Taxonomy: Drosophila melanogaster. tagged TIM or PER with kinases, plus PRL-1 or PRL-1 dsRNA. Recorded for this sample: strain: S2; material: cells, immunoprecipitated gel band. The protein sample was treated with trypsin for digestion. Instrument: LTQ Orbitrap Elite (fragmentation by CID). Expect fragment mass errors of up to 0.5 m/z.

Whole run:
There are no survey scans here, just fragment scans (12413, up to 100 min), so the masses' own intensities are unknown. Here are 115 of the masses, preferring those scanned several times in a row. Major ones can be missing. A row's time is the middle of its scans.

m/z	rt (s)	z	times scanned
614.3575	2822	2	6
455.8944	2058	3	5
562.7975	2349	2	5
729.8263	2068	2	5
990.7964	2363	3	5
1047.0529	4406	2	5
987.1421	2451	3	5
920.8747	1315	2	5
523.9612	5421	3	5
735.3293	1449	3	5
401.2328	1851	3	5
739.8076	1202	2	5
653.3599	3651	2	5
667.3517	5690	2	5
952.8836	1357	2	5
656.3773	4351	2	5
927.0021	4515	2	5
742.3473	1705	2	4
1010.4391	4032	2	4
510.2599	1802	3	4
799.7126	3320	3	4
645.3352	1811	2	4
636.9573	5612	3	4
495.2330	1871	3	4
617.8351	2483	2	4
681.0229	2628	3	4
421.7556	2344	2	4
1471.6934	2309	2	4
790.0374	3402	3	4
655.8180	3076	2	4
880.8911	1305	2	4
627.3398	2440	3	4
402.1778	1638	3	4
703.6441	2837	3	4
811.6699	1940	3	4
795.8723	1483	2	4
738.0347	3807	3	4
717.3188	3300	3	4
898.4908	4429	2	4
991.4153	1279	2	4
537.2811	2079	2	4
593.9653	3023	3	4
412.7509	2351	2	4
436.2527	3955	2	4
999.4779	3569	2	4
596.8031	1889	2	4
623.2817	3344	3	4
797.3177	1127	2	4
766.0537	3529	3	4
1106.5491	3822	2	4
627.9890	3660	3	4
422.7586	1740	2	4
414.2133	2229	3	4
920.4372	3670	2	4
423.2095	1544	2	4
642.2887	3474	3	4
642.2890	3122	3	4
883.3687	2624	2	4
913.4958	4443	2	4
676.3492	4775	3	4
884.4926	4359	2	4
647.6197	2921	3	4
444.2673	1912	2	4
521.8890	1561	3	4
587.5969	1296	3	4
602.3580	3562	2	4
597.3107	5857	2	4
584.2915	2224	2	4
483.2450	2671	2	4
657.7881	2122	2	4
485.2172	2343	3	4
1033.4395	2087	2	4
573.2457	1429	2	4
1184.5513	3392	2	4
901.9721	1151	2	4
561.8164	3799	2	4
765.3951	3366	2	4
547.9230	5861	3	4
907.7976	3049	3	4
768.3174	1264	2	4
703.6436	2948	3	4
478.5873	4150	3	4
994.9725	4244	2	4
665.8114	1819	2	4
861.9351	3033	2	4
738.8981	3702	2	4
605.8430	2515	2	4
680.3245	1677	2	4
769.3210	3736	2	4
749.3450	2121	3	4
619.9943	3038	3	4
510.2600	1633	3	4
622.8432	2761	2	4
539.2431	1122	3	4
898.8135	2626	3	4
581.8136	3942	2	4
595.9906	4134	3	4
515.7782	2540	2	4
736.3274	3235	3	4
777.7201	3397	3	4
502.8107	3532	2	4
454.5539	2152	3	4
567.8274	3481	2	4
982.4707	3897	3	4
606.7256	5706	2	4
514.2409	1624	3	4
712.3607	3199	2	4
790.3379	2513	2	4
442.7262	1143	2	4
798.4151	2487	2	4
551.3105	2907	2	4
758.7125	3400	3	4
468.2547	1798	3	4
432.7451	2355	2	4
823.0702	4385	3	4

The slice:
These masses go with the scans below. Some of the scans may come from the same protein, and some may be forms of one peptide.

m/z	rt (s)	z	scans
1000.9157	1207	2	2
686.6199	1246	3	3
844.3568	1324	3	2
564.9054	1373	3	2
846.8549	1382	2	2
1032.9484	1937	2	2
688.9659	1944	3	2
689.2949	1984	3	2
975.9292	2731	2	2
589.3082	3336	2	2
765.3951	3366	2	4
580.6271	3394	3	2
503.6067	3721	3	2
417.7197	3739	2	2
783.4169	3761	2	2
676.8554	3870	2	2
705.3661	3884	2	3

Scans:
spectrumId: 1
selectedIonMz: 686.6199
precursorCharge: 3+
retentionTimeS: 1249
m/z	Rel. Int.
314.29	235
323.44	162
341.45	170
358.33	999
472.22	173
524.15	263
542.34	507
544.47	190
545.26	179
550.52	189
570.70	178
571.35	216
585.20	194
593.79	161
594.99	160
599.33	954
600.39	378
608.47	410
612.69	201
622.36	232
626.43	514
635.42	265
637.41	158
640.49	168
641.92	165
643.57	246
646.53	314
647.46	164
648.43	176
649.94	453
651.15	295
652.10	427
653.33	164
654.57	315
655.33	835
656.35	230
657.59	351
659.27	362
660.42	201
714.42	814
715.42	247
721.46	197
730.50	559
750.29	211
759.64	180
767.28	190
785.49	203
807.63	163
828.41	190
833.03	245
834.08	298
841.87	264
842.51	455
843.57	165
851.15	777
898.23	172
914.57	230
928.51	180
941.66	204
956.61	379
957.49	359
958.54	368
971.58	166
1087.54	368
Putative peptide: none found

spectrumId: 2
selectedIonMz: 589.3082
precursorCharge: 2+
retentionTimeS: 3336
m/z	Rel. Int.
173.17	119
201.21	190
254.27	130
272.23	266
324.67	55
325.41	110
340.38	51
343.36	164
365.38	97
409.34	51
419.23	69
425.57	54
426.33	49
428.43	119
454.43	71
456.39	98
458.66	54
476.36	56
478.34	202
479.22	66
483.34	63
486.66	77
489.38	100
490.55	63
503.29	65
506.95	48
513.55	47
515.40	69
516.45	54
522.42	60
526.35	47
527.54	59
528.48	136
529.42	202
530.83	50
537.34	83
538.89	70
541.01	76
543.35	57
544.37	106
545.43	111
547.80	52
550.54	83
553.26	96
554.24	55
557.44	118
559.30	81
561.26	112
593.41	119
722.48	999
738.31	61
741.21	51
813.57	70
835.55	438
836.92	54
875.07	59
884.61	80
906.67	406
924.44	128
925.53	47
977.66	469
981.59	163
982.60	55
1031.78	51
Putative peptide: SLAALEDIAM[+15.9949]K
Estimated confidence: firm, 99%
Source protein: Uncharacterized protein, isoform C (Dmel\CG30122, E1JGL8)
Assigned peaks: y6+ = 722.48, y9+ = 977.66, y7+ = 835.55, y8+ = 906.67, b3+ = 272.23, y4+ = 478.34, b2+ = 201.21, b4+ = 343.36, b3-H2O+ = 254.27, a2+ = 173.17, a5+ = 428.43, y5+ = 593.41, a6+ = 557.44, b4-H2O+ = 325.41, y9++ = 489.38, b5+ = 456.39, y3+ = 365.38, b9+ = 884.61, b8+ = 813.57, y4+ 13C = 479.22, b10+ = 1031.78

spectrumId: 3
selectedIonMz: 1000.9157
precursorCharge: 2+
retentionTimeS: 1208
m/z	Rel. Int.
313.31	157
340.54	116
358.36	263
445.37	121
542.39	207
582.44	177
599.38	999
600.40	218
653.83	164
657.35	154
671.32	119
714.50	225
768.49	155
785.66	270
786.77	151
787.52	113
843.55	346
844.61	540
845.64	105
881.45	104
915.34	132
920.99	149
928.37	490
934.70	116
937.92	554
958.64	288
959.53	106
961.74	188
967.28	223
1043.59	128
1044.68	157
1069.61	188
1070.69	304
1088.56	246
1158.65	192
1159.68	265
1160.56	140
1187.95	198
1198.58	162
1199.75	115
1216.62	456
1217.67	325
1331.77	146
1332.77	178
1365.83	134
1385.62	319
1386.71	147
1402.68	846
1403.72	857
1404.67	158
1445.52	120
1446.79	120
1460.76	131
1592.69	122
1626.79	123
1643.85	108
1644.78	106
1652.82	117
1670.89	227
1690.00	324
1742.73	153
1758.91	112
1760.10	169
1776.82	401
Putative peptide: KPSENNDEEDEDGPSPNK
Estimated confidence: firm, 99%
Source protein: Uncharacterized protein, isoform C (Dmel\CG30122, E1JGL8)
Assigned peaks: y6+ = 599.38, b12+ 13C = 1403.72, b12+ = 1402.68, y11+ = 1216.62, y8+ = 843.55, y11+ 13C = 1217.67, b12-NH3+ = 1385.62, y9+ = 958.64, y3+ = 358.36, y7+ = 714.50, y6+ 13C = 600.40, y5+ = 542.39, b10+ = 1158.65, y10-H2O+ = 1069.61, y6-NH3+ = 582.44, y11-H2O+ = 1198.58, b3+ = 313.31, b7-NH3+ = 768.49, b12-NH3+ 13C = 1386.71, y12+ = 1331.77, b9+ = 1043.59, b15-NH3+ = 1626.79, y4+ = 445.37, y11-H2O+ 13C = 1199.75, b15+ = 1643.85, b15+ 13C = 1644.78, y9+ 13C = 959.53

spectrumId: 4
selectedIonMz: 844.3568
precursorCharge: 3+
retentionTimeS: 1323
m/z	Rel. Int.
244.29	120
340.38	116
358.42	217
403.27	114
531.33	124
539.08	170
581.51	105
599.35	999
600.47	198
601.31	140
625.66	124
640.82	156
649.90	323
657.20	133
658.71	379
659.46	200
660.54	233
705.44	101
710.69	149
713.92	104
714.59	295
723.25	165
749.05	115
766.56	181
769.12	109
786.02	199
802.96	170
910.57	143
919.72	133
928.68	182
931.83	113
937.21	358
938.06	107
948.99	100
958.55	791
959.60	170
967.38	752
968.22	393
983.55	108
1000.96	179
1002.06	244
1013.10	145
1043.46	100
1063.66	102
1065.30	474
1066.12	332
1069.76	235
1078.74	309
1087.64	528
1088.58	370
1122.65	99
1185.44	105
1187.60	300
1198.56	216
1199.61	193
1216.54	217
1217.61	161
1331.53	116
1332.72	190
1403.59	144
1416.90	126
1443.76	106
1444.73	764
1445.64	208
Compared with scan 3, the neutral mass is about 530.23 Da heavier. Shared peaks include that scan's y3+, y6+, y9+, y11+ and y12+.
Putative peptide: ASEDKKPSENNDEEDEDGPSPNK
Estimated confidence: firm, 99%
Source protein: Uncharacterized protein, isoform C (Dmel\CG30122, E1JGL8)
Assigned peaks: y6+ = 599.35, y9+ = 958.55, b13+ = 1444.73, b17++ = 967.38, y10+ or b20++ = 1087.64, y19++ = 1065.30, b12++ = 658.71, y17++ = 937.21, b20-H2O++ = 1078.74, y3+ = 358.42, y11+ = 1216.54, b6+ = 659.46, y6+ 13C = 600.47, y18++ = 1000.96, y9+ 13C = 959.60, b13++ or y13++ = 723.25, y11+ 13C = 1217.61, y19+++ = 710.69, b5+ = 531.33, y2-NH3+ = 244.29, y12+ = 1331.53, y3-H2O+ = 340.38, y20+++ = 749.05, b4+ = 403.27, y6-H2O+ = 581.51, b13-H2O++ = 713.92, y20++ = 1122.65

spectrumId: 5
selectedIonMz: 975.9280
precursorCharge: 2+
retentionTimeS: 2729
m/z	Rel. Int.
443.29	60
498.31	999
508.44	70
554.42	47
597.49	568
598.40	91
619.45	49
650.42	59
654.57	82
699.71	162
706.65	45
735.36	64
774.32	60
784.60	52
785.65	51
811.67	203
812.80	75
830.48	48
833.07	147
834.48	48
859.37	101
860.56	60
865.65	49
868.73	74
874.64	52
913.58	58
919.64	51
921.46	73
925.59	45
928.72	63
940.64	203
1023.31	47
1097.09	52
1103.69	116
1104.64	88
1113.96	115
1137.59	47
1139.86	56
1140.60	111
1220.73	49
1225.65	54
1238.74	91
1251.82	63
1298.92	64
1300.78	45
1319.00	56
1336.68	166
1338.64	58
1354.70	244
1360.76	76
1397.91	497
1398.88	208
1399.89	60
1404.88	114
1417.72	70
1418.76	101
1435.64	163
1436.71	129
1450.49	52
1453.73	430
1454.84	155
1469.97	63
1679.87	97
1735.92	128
Putative peptide: SQTTED[+57.0215]EYEDVVPEPR
Estimated confidence: speculative, 35%
Other contenders: SQTTEDE[+57.0215]YEDVVPEPR, speculative, 30%; SQTTE[+57.0215]DEYEDVVPEPR, speculative, 5%
These differ only in where the modification sits.
Source protein: Uncharacterized protein, isoform C (Dmel\CG30122, E1JGL8), if the peptide is right
Assigned peaks (top candidate): y4+ = 498.31, y5+ = 597.49, b12+ = 1453.73, b11+ = 1354.70, y7+ = 811.67, y8+ = 940.64, b11-H2O+ = 1336.68, b12-H2O+ = 1435.64, b12+ 13C = 1454.84, y14+ = 1735.92, y9+ = 1103.69, y11+ = 1404.88, b9+ = 1140.60, b14+ = 1679.87, y5+ 13C = 598.40, y9+ 13C = 1104.64, y7+ 13C = 812.80, y14++ = 868.73, b7-H2O+ = 830.48

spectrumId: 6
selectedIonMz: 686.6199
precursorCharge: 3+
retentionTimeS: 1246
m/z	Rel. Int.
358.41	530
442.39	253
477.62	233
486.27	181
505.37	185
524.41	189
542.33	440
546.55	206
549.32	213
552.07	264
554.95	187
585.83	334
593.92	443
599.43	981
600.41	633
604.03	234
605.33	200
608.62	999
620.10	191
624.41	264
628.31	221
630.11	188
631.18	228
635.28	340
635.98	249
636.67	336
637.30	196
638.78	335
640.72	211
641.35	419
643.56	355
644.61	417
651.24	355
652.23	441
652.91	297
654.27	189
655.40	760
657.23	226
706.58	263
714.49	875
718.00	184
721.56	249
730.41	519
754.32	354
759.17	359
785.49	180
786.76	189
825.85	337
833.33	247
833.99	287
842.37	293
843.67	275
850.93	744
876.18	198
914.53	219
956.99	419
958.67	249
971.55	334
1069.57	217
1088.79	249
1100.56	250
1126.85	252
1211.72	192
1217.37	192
Putative peptide: not identified

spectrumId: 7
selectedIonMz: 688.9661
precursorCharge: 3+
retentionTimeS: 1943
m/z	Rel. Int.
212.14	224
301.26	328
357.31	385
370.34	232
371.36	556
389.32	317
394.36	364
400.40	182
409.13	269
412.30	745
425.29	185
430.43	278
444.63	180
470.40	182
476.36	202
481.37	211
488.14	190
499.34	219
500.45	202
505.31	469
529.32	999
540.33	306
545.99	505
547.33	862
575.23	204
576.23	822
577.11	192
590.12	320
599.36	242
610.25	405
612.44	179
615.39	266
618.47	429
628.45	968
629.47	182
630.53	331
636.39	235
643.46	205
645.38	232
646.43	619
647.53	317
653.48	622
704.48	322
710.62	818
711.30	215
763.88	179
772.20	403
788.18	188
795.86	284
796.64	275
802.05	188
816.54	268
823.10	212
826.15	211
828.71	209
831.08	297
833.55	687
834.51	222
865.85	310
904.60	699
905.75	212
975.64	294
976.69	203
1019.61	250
Putative peptide: SSETAAVSNGDAAAEQANDEK
Estimated confidence: firm, 99%
Source protein: Uncharacterized protein, isoform C (Dmel\CG30122, E1JGL8)
Assigned peaks: b7-H2O+ = 628.45, b6+ = 547.33, y5+ = 576.23, y14++ = 710.62, y8+ or b10+ = 904.60, y7+ = 833.55, b7+ = 646.43, b12++ = 545.99, y4+ = 505.31, y12++ = 610.25, b17-H2O++ = 772.20, y6+ = 704.48, b7+ 13C = 647.53, y17++ = 831.08, y9+ = 975.64, y16++ = 795.86, y7-NH3+ = 816.54, b11+ = 1019.61, y7+ 13C = 834.51, y9+ 13C = 976.69, b5+ = 476.36, y5+ 13C = 577.11, b7-H2O+ 13C = 629.47

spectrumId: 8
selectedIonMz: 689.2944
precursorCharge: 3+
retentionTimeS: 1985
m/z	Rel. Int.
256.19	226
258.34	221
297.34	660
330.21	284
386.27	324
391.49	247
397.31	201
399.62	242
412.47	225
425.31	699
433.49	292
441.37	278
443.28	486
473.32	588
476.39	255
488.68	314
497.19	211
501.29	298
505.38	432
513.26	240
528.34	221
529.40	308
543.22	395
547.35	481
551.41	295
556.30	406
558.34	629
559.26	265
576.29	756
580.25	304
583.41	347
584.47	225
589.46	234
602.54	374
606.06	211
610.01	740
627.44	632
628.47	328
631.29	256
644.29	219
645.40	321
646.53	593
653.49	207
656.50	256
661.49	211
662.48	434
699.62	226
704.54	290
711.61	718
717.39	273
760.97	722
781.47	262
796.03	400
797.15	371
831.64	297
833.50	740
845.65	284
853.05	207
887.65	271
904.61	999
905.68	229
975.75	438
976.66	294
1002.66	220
Against scan 7, this peptide measures about 0.98 Da heavier. The peaks in common include scan 7's b7+, y4+, y5+, y6+, y7+, y9+, y12++ and y16++.
Putative peptide: SSETAAVSN[+0.9840]GDAAAEQANDEK
Estimated confidence: good, 90%
Source protein: Uncharacterized protein, isoform C (Dmel\CG30122, E1JGL8)
Assigned peaks: y8+ = 904.61, y5+ = 576.29, y12++ = 610.01, y7+ = 833.50, b7+ = 646.53, b6+ = 547.35, y9+ = 975.75, y4+ = 505.38, y16++ = 796.03, y17++ = 831.64, y9+ 13C = 976.66, y6+ = 704.54, b17++ = 781.47, b5+ = 476.39, y3+ = 391.49, y8+ 13C = 905.68, y2-H2O+ = 258.34

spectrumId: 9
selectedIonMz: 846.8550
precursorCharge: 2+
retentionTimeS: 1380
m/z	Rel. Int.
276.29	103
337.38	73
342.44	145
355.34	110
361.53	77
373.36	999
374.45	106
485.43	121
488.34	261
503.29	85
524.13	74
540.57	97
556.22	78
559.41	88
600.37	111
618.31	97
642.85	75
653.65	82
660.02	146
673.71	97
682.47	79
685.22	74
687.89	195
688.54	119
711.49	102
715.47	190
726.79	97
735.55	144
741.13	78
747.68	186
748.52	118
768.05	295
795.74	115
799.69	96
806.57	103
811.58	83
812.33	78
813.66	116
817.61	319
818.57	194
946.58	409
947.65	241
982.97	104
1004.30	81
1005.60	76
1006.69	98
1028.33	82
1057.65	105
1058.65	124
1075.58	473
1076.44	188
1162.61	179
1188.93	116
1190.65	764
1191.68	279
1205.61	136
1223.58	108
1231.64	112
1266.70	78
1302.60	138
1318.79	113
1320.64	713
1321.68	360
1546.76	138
Putative peptide: ASSEKDEEEAEDPEK
Estimated confidence: firm, 99%
Source protein: Uncharacterized protein, isoform C (Dmel\CG30122, E1JGL8)
Assigned peaks: y3+ = 373.36, y10+ = 1190.65, b12+ = 1320.64, y9+ = 1075.58, y8+ = 946.58, b12+ 13C = 1321.68, y7+ = 817.61, y13++ = 768.05, y10+ 13C = 1191.68, y4+ = 488.34, y8+ 13C = 947.65, y7+ 13C = 818.57, y9+ 13C = 1076.44, y11++ = 660.02, b14+ = 1546.76, b12-H2O+ = 1302.60, b11+ = 1205.61, b10-H2O+ or y9-NH3+ = 1058.65, b5-H2O+ = 485.43, y6+ = 688.54, y11+ = 1318.79, b6-H2O+ or y5-NH3+ = 600.37, y3-H2O+ = 355.34, y3+ 13C = 374.45, y2+ = 276.29, b6+ = 618.31, b5+ = 503.29, y14++ = 811.58, b9+ = 1005.60

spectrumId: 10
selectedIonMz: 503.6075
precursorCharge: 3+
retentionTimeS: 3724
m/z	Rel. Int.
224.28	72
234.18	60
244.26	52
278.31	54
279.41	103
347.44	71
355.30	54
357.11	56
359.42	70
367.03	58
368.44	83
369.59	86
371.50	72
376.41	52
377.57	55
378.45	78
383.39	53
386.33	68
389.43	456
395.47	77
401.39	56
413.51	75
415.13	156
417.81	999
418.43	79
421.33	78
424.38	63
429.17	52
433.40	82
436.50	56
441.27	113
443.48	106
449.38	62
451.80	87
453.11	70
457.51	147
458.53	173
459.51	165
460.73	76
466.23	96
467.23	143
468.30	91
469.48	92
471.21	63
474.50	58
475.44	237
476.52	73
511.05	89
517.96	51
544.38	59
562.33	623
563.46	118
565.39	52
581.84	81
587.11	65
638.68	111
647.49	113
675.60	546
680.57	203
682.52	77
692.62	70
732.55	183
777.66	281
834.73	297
Putative peptide: RYELIGPDAFISK
Estimated confidence: firm, 99%
Source protein: Uncharacterized protein, isoform C (Dmel\CG30122, E1JGL8)
Assigned peaks: y8++ = 417.81, b4+ = 562.33, b5+ = 675.60, y7++ = 389.43, y8+ = 834.73, y7+ = 777.66, y6+ = 680.57, b6+ = 732.55, b4+ 13C = 563.46, b11++ = 638.68, b10++ = 581.84, y3+ = 347.44, b3+ = 449.38, y9++ = 474.50, b6++ = 367.03

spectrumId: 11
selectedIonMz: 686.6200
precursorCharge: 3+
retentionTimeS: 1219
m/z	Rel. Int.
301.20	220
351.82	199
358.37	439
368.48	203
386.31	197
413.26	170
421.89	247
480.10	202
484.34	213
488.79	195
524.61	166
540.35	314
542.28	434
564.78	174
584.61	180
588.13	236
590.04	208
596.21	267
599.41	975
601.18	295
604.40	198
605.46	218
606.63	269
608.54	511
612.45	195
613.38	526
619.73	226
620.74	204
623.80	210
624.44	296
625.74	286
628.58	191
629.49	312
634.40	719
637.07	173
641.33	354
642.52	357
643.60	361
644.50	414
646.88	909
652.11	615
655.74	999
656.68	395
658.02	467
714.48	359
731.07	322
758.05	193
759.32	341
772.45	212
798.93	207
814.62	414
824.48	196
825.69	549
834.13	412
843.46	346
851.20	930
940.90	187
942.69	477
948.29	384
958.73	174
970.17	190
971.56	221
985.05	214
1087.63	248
Putative peptide: [+57.0215]-KPSENNDEEDEDGPSPNK
Estimated confidence: speculative, 35%
Other contenders: KPSE[+57.0215]NNDEEDEDGPSPNK, speculative, 10%; KPSENNDE[+57.0215]EDEDGPSPNK, speculative, 10%; K[+57.0215]PSENNDEEDEDGPSPNK, speculative, 5%
These differ only in where the modification sits.
Source protein: Uncharacterized protein, isoform C (Dmel\CG30122, E1JGL8), if the peptide is right
Assigned peaks (top candidate): y6+ = 599.41, b15++ = 851.20, b5+ = 613.38, b10++ = 608.54, y3+ = 358.37, y5+ = 542.28, y7+ = 714.48, y8+ = 843.46, y10+ = 1087.63, b7++ = 421.89, b8+ = 971.56, y9++ = 480.10, b7-H2O+ = 824.48

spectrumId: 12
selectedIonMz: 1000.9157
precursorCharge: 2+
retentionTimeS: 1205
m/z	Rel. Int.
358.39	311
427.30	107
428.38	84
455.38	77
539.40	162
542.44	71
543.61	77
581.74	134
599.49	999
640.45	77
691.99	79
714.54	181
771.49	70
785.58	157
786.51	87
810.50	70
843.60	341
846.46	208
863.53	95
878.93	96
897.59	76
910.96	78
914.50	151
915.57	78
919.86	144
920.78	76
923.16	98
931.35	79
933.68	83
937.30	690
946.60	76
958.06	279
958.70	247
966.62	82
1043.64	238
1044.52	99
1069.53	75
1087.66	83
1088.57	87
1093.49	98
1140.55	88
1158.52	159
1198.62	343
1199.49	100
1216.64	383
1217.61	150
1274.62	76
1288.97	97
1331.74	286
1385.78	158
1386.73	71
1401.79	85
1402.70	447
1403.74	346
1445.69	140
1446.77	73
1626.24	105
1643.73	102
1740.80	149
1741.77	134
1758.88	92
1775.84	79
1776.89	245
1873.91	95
Same precursor as scan 3 and at about the same time. Shared peaks include scan 3's y3+, y5+, y6+, y7+, y8+, y9+, y11+ and y12+.
Putative peptide: KPSENNDEEDEDGPSPNK
Estimated confidence: firm, 99%
Source protein: Uncharacterized protein, isoform C (Dmel\CG30122, E1JGL8)
Assigned peaks: y6+ = 599.49, y17++ = 937.30, b12+ = 1402.70, y11+ = 1216.64, b12+ 13C = 1403.74, y11-H2O+ = 1198.62, y8+ = 843.60, y3+ = 358.39, y12+ = 1331.74, y9+ = 958.70, b9+ = 1043.64, y7+ = 714.54, b5-NH3+ = 539.40, b10+ = 1158.52, b7+ = 785.58, b8+ = 914.50, y11+ 13C = 1217.61, b16+ = 1740.80, y13+ = 1445.69, b16+ 13C = 1741.77, y4-H2O+ = 427.30, b15+ = 1643.73, y11-H2O+ 13C = 1199.49, b9+ 13C = 1044.52, y16-NH3+ = 1758.88, b10-H2O+ = 1140.55, b7+ 13C = 786.51, y10+ = 1087.66, y16+ = 1775.84, b8+ 13C = 915.57, b8-NH3+ = 897.59, y10-H2O+ = 1069.53, y13+ 13C = 1446.77, y5+ = 542.44, y14-H2O++ = 771.49

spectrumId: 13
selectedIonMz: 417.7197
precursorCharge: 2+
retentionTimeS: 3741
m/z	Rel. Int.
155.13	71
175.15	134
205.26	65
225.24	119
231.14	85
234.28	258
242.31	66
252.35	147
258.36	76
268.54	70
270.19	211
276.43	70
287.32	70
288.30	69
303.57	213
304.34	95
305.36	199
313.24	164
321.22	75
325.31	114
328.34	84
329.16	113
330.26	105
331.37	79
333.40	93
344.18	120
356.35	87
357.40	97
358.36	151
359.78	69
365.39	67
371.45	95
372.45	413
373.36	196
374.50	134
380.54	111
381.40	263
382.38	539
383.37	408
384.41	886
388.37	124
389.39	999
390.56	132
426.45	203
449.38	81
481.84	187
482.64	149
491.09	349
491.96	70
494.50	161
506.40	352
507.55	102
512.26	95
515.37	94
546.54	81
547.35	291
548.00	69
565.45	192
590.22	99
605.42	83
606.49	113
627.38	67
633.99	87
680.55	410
Putative peptide: GPDAFISK
Estimated confidence: firm, 98%
Source protein: Uncharacterized protein, isoform C (Dmel\CG30122, E1JGL8)
Assigned peaks: y7++ = 389.39, y6+ = 680.55, y2+ = 234.28, b3+ = 270.19, y5+ = 565.45, y4+ = 494.50, b2+ = 155.13, a3+ = 242.31

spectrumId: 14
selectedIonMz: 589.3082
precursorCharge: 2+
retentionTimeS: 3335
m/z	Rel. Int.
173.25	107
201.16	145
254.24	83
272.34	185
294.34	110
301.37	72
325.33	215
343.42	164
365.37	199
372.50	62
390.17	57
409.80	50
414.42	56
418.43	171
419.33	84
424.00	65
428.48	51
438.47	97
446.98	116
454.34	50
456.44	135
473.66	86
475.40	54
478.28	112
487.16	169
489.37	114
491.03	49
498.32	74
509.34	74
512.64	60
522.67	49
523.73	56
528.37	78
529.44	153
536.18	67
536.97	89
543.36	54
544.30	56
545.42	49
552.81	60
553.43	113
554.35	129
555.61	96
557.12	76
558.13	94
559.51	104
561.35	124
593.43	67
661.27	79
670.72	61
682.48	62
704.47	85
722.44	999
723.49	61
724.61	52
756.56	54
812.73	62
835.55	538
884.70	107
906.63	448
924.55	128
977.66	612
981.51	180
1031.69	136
The same precursor as scan 2 and at about the same time. The peaks in common include scan 2's y3+, y4+, y5+, y6+, y7+, y8+, y9+ and y9++.
Putative peptide: SLAALEDIAM[+15.9949]K
Estimated confidence: firm, 99%
Source protein: Uncharacterized protein, isoform C (Dmel\CG30122, E1JGL8)
Assigned peaks: y6+ = 722.44, y9+ = 977.66, y7+ = 835.55, y8+ = 906.63, b4-H2O+ = 325.33, y3+ = 365.37, b3+ = 272.34, y7++ = 418.43, b4+ = 343.42, b2+ = 201.16, b10+ = 1031.69, b5+ = 456.44, y9++ = 489.37, y4+ = 478.28, y2+ = 294.34, a2+ = 173.25, b9+ = 884.70, b5-H2O+ = 438.47, y10-H2O++ = 536.97, y6-H2O+ = 704.47, b3-H2O+ = 254.24, y5+ = 593.43, b7-H2O+ = 682.48, y6+ 13C = 723.49, a5+ = 428.48

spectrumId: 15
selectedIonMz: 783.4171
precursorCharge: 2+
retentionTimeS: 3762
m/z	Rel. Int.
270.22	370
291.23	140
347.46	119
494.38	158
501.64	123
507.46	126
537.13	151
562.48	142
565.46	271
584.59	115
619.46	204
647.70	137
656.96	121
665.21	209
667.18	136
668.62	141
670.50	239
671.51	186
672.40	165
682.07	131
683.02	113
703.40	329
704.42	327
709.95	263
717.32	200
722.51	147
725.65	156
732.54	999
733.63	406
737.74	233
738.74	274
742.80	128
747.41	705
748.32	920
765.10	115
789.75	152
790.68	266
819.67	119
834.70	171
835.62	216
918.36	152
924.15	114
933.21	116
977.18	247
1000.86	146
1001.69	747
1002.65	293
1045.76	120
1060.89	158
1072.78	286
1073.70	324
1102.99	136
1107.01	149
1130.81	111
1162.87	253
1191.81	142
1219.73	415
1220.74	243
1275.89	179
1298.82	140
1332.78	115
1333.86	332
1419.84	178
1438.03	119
Compared with scan 10, the neutral mass is about 57.02 Da heavier. Shared peaks include scan 10's y3+. Moved by the same mass: scan 10's b4+ to 619.46, b5+ to 732.54.
Putative peptide: RYE[+57.0215]LIGPDAFISK
Estimated confidence: tentative, 55%
Other contenders: [+57.0215]-RYELIGPDAFISK, speculative, 15%
These differ only in where the modification sits.
Source protein: Uncharacterized protein, isoform C (Dmel\CG30122, E1JGL8), if the peptide is right
Assigned peaks (top candidate): b5+ = 732.54, b8+ = 1001.69, b10+ = 1219.73, b5+ 13C = 733.63, b8+ 13C = 1002.65, b9+ = 1072.78, y5+ = 565.46, b10+ 13C = 1220.74, b4+ = 619.46, b12+ = 1419.84, y4+ = 494.38, y3+ = 347.46, b11+ = 1332.78

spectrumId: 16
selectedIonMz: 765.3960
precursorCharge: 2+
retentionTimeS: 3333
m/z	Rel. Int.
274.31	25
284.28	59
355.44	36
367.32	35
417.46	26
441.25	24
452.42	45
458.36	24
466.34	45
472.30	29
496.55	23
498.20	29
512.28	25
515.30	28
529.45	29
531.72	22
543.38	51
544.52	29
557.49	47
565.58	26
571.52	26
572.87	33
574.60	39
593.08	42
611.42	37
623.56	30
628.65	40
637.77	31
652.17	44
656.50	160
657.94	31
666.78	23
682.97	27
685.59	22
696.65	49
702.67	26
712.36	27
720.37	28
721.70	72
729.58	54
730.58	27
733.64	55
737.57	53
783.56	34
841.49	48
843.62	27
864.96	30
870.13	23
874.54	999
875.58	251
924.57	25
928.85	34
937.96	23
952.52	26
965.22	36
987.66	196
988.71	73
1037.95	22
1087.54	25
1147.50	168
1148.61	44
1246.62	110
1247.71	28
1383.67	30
Putative peptide: IAVVC[+57.0215]IPSED[+57.0215]ELK
Estimated confidence: speculative, 20%
Other contenders: IAVVC[+57.0215]IPSEDE[+57.0215]LK, speculative, 15%; IAVVC[+57.0215]IPSE[+57.0215]DELK, speculative, 5%
These differ only in where the modification sits.
Source protein: Uncharacterized protein, isoform C (Dmel\CG30122, E1JGL8), if the peptide is right
Assigned peaks (top candidate): y7+ = 874.54, y7+ 13C = 875.58, y8+ = 987.66, y9+ = 1147.50, b6+ = 656.50, y10+ = 1246.62, y8+ 13C = 988.71, b3+ = 284.28, y9+ 13C = 1148.61, a4+ = 355.44, b12+ = 1383.67, a5+ = 515.30, y10+ 13C = 1247.71

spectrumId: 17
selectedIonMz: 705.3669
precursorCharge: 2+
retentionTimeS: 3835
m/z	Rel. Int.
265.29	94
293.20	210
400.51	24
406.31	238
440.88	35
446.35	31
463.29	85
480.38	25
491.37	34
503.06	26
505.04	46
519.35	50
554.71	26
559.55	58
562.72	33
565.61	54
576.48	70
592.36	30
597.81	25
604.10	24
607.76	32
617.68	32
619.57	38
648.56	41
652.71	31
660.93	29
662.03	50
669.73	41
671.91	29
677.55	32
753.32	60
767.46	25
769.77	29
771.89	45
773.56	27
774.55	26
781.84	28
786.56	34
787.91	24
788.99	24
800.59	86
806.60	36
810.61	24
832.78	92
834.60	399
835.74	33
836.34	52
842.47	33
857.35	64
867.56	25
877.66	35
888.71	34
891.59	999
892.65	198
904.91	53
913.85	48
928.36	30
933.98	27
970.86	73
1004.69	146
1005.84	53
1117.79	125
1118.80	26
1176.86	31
Putative peptide: YELIGPD[+57.0215]AFISK
Estimated confidence: fair, 65%
Source protein: Uncharacterized protein, isoform C (Dmel\CG30122, E1JGL8), if the peptide is right
Assigned peaks: y8+ = 891.59, y7+ = 834.60, b3+ = 406.31, b2+ = 293.20, y8+ 13C = 892.65, y9+ = 1004.69, y10+ = 1117.79, a2+ = 265.29, b5+ = 576.48, y5+ = 565.61, y9+ 13C = 1005.84, b4+ = 519.35, a4+ = 491.37, y7+ 13C = 835.74, y8++ = 446.35, b10+ = 1176.86, y10+ 13C = 1118.80

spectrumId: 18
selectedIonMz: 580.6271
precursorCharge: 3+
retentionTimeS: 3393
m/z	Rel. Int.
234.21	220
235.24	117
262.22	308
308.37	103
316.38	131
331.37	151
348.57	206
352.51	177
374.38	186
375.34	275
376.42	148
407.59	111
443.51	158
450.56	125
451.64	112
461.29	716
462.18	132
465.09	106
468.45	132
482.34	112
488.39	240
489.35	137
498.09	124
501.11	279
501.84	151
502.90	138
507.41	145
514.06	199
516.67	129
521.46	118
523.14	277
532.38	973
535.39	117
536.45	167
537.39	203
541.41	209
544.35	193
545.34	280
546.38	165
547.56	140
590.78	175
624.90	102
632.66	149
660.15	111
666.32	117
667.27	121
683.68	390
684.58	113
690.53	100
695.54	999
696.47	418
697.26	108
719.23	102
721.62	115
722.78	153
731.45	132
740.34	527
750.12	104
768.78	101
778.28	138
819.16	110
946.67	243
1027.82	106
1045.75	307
Putative peptide: NFILDQTNVYASAQR
Estimated confidence: firm, 99%
Source protein: Uncharacterized protein, isoform C (Dmel\CG30122, E1JGL8)
Assigned peaks: y6+ = 695.54, y5+ = 532.38, y4+ = 461.29, y13++ = 740.34, y6+ 13C = 696.47, y12++ = 683.68, b2+ = 262.22, b9+ = 1045.75, b3+ = 375.34, b8+ = 946.67, b4+ = 488.39, a2+ = 234.21, y3+ = 374.38, b6+ = 731.45, y4+ 13C = 462.18

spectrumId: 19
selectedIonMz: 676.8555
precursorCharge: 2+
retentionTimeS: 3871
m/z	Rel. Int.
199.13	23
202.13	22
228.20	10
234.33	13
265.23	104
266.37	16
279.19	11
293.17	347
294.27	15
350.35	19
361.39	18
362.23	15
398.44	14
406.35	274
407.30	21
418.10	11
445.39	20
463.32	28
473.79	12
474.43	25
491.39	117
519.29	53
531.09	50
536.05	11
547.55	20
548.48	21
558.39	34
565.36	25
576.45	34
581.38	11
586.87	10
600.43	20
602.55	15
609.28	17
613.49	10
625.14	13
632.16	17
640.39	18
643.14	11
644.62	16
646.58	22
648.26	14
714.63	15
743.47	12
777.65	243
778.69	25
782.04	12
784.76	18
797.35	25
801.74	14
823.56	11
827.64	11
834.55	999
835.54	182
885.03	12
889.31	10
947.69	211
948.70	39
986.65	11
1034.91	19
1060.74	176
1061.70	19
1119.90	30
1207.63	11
Compared with scan 10, this peptide measures about 156.10 Da lighter. The peaks in common include scan 10's y7+, y8+ and y9++. Moved by the same mass: scan 10's b3+ to 293.17 (b2+ here), b4+ to 406.35 (b3+ here), b5+ to 519.29 (b4+ here), b6+ to 576.45 (b5+ here).
Putative peptide: YELIGPDAFISK
Estimated confidence: firm, 99%
Source protein: Uncharacterized protein, isoform C (Dmel\CG30122, E1JGL8)
Assigned peaks: y8+ = 834.55, b2+ = 293.17, b3+ = 406.35, y7+ = 777.65, y9+ = 947.69, y8+ 13C = 835.54, y10+ = 1060.74, a4+ = 491.39, a2+ = 265.23, b4+ = 519.29, y10++ = 531.09, y9+ 13C = 948.70, b5-H2O+ = 558.39, b5+ = 576.45, b10+ = 1119.90, y9++ = 474.43, y7+ 13C = 778.69, y5+ = 565.36, b3+ 13C = 407.30, y5-H2O+ = 547.55, y10+ 13C = 1061.70

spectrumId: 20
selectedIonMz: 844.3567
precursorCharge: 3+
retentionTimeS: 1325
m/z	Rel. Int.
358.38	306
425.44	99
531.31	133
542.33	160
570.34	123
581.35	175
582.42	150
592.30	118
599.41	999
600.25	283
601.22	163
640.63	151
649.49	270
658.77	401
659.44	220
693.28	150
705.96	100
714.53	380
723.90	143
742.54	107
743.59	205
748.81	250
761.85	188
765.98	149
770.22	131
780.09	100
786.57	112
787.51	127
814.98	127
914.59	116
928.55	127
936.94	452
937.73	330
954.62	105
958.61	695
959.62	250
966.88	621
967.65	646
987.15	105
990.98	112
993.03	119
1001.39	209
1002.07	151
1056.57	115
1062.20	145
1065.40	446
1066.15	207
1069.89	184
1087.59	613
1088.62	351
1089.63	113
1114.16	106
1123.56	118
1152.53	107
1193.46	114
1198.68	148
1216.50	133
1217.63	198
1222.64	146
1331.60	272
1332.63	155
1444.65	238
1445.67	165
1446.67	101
The same precursor as scan 4 and at about the same time. Shared peaks include scan 4's b17++, y3+, y6+, y9+, y11+, y12+, y17++ and y19++.
Putative peptide: ASEDKKPSENNDEEDEDGPSPNK
Estimated confidence: firm, 99%
Source protein: Uncharacterized protein, isoform C (Dmel\CG30122, E1JGL8)
Assigned peaks: y6+ = 599.41, y9+ = 958.61, b17++ = 966.88, y10+ = 1087.59, y17++ = 936.94, y19++ = 1065.40, b12++ = 658.77, y7+ = 714.53, y10+ 13C = 1088.62, y3+ = 358.38, y6+ 13C = 600.25, y12+ = 1331.60, b12-H2O++ = 649.49, y9+ 13C = 959.62, b13+ = 1444.65, b6+ = 659.44, y5+ = 542.33, y12+ 13C = 1332.63, b5+ = 531.31, y11+ = 1216.50, b14++ = 787.51, b9-H2O+ = 954.62

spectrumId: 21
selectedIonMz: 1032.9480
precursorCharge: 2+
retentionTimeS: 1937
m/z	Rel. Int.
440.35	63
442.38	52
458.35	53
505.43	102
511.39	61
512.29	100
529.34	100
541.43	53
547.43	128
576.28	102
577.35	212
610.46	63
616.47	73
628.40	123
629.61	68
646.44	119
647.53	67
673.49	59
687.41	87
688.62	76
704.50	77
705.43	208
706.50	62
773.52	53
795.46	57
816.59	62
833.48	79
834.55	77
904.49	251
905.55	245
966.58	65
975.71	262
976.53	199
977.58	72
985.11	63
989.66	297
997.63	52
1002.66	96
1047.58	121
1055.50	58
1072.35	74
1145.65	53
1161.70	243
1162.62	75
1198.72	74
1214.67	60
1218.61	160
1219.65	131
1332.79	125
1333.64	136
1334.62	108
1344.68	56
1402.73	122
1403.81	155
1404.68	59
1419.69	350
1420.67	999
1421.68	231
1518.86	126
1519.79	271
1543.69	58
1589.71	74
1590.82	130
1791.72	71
Same neutral mass as scan 7, in a different charge state and at about the same time. Recurring here: that scan's b6+, b7+, y4+, y5+, y6+, y7+, y9+ and y16++.
Putative peptide: SSETAAVSNGDAAAEQANDEK
Estimated confidence: firm, 99%
Source protein: Uncharacterized protein, isoform C (Dmel\CG30122, E1JGL8)
Assigned peaks: y14+ = 1419.69, y20++ = 989.66, y9+ = 975.71, y8+ or b10+ = 904.49, y11+ or b13+ = 1161.70, a8+ = 705.43, y9+ 13C = 976.53, y12+ = 1218.61, y12+ 13C = 1219.65, b6+ = 547.43, y15+ = 1518.86, y13+ = 1332.79, b7-H2O+ = 628.40, y14-NH3+ = 1402.73, b7+ = 646.44, y5+ = 576.28, y4+ = 505.43, b6-H2O+ = 529.34, b11-NH3+ = 1002.66, y6-NH3+ = 687.41, y7+ = 833.48, y6+ = 704.50, y16+ = 1589.71, y7-NH3+ = 816.59, b14-H2O+ = 1214.67, b17-NH3+ = 1543.69, y16++ = 795.46, b15-NH3+ = 1344.68, b5-H2O+ = 458.35

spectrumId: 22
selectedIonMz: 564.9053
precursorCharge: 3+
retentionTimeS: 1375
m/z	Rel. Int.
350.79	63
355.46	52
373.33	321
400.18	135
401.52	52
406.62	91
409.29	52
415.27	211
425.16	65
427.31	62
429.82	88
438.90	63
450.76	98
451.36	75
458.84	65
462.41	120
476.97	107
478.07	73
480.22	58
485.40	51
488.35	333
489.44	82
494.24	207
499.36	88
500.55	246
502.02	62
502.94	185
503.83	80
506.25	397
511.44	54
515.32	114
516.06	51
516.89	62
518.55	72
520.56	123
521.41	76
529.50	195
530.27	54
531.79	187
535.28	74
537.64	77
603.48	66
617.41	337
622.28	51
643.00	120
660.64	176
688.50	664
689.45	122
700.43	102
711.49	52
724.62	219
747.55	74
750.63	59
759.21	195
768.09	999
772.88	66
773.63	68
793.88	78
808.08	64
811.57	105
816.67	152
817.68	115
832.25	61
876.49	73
Same neutral mass as scan 9, at another charge and at about the same time. Recurring here: scan 9's y3+, y4+, y6+, y13++ and y14++.
Putative peptide: ASSEKDEEEAEDPEK
Estimated confidence: firm, 99%
Source protein: Uncharacterized protein, isoform C (Dmel\CG30122, E1JGL8)
Assigned peaks: y13++ = 768.09, y6+ = 688.50, y5+ = 617.41, y4+ = 488.35, y3+ = 373.33, y12++ = 724.62, y6+ 13C = 689.45, y14++ = 811.57, b13-H2O++ = 700.43, b8-H2O++ = 429.82, y4+ 13C = 489.44, b7+ = 747.55, b8+ = 876.49, b11++ = 603.48, b8++ = 438.90, y7++ = 409.29

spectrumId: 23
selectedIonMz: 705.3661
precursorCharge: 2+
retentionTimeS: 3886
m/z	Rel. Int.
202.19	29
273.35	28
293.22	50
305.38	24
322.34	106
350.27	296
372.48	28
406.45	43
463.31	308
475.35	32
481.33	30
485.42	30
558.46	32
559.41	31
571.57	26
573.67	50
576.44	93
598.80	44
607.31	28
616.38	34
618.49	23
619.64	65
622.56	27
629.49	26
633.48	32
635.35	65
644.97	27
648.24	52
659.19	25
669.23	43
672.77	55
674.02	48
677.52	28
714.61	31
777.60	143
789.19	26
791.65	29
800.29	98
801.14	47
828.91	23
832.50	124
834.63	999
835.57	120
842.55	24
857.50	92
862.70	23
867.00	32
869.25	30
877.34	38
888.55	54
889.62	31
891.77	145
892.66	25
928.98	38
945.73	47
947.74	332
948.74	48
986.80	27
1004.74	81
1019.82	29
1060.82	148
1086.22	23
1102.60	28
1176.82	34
Putative peptide: YE[+57.0215]LIGPDAFISK
Estimated confidence: speculative, 25%
Other contenders: [+57.0215]-YELIGPDAFISK, speculative, 15%
These differ only in where the modification sits.
Source protein: Uncharacterized protein, isoform C (Dmel\CG30122, E1JGL8), if the peptide is right
Assigned peaks (top candidate): y8+ = 834.63, y9+ = 947.74, b3+ = 463.31, b2+ = 350.27, y10+ = 1060.82, y7+ = 777.60, y8+ 13C = 835.57, a2+ = 322.34, b4+ = 576.44, y9+ 13C = 948.74, b10+ = 1176.82, b4-H2O+ = 558.46, b5+ = 633.48

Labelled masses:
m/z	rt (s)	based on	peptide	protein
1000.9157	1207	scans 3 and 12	KPSENNDEEDEDGPSPNK	Uncharacterized protein, isoform C (E1JGL8)
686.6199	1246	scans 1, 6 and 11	[+57.0215]-KPSENNDEEDEDGPSPNK (only a guess)	Uncharacterized protein, isoform C (E1JGL8), if the peptide is right
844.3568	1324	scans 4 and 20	ASEDKKPSENNDEEDEDGPSPNK	Uncharacterized protein, isoform C (E1JGL8)
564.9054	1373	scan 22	ASSEKDEEEAEDPEK	Uncharacterized protein, isoform C (E1JGL8)
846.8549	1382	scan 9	ASSEKDEEEAEDPEK	Uncharacterized protein, isoform C (E1JGL8)
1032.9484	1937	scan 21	SSETAAVSNGDAAAEQANDEK	Uncharacterized protein, isoform C (E1JGL8)
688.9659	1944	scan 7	SSETAAVSNGDAAAEQANDEK	Uncharacterized protein, isoform C (E1JGL8)
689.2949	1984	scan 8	SSETAAVSN[+0.9840]GDAAAEQANDEK	Uncharacterized protein, isoform C (E1JGL8)
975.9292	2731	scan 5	SQTTED[+57.0215]EYEDVVPEPR (only a guess)	Uncharacterized protein, isoform C (E1JGL8), if the peptide is right
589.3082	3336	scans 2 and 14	SLAALEDIAM[+15.9949]K	Uncharacterized protein, isoform C (E1JGL8)
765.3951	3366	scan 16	IAVVC[+57.0215]IPSED[+57.0215]ELK (only a guess)	Uncharacterized protein, isoform C (E1JGL8), if the peptide is right
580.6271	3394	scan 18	NFILDQTNVYASAQR	Uncharacterized protein, isoform C (E1JGL8)
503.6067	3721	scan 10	RYELIGPDAFISK	Uncharacterized protein, isoform C (E1JGL8)
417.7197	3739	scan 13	GPDAFISK	Uncharacterized protein, isoform C (E1JGL8)
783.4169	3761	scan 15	RYE[+57.0215]LIGPDAFISK (uncertain)	Uncharacterized protein, isoform C (E1JGL8), if the peptide is right
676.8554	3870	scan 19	YELIGPDAFISK	Uncharacterized protein, isoform C (E1JGL8)
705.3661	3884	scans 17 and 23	YELIGPD[+57.0215]AFISK (uncertain)	Uncharacterized protein, isoform C (E1JGL8), if the peptide is right

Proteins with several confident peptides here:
- Scans 2, 3, 4, 7, 8, 9, 10, 12, 13, 14, 18, 19, 20, 21 and 22: 9 peptides of Uncharacterized protein, isoform C (Dmel\CG30122, E1JGL8). These scans cover residues 537-551, 596-639, 735-747, 773-783 and 787-801 of its 1272 residues. Scans 5, 11, 15, 16, 17 and 23 may belong here too.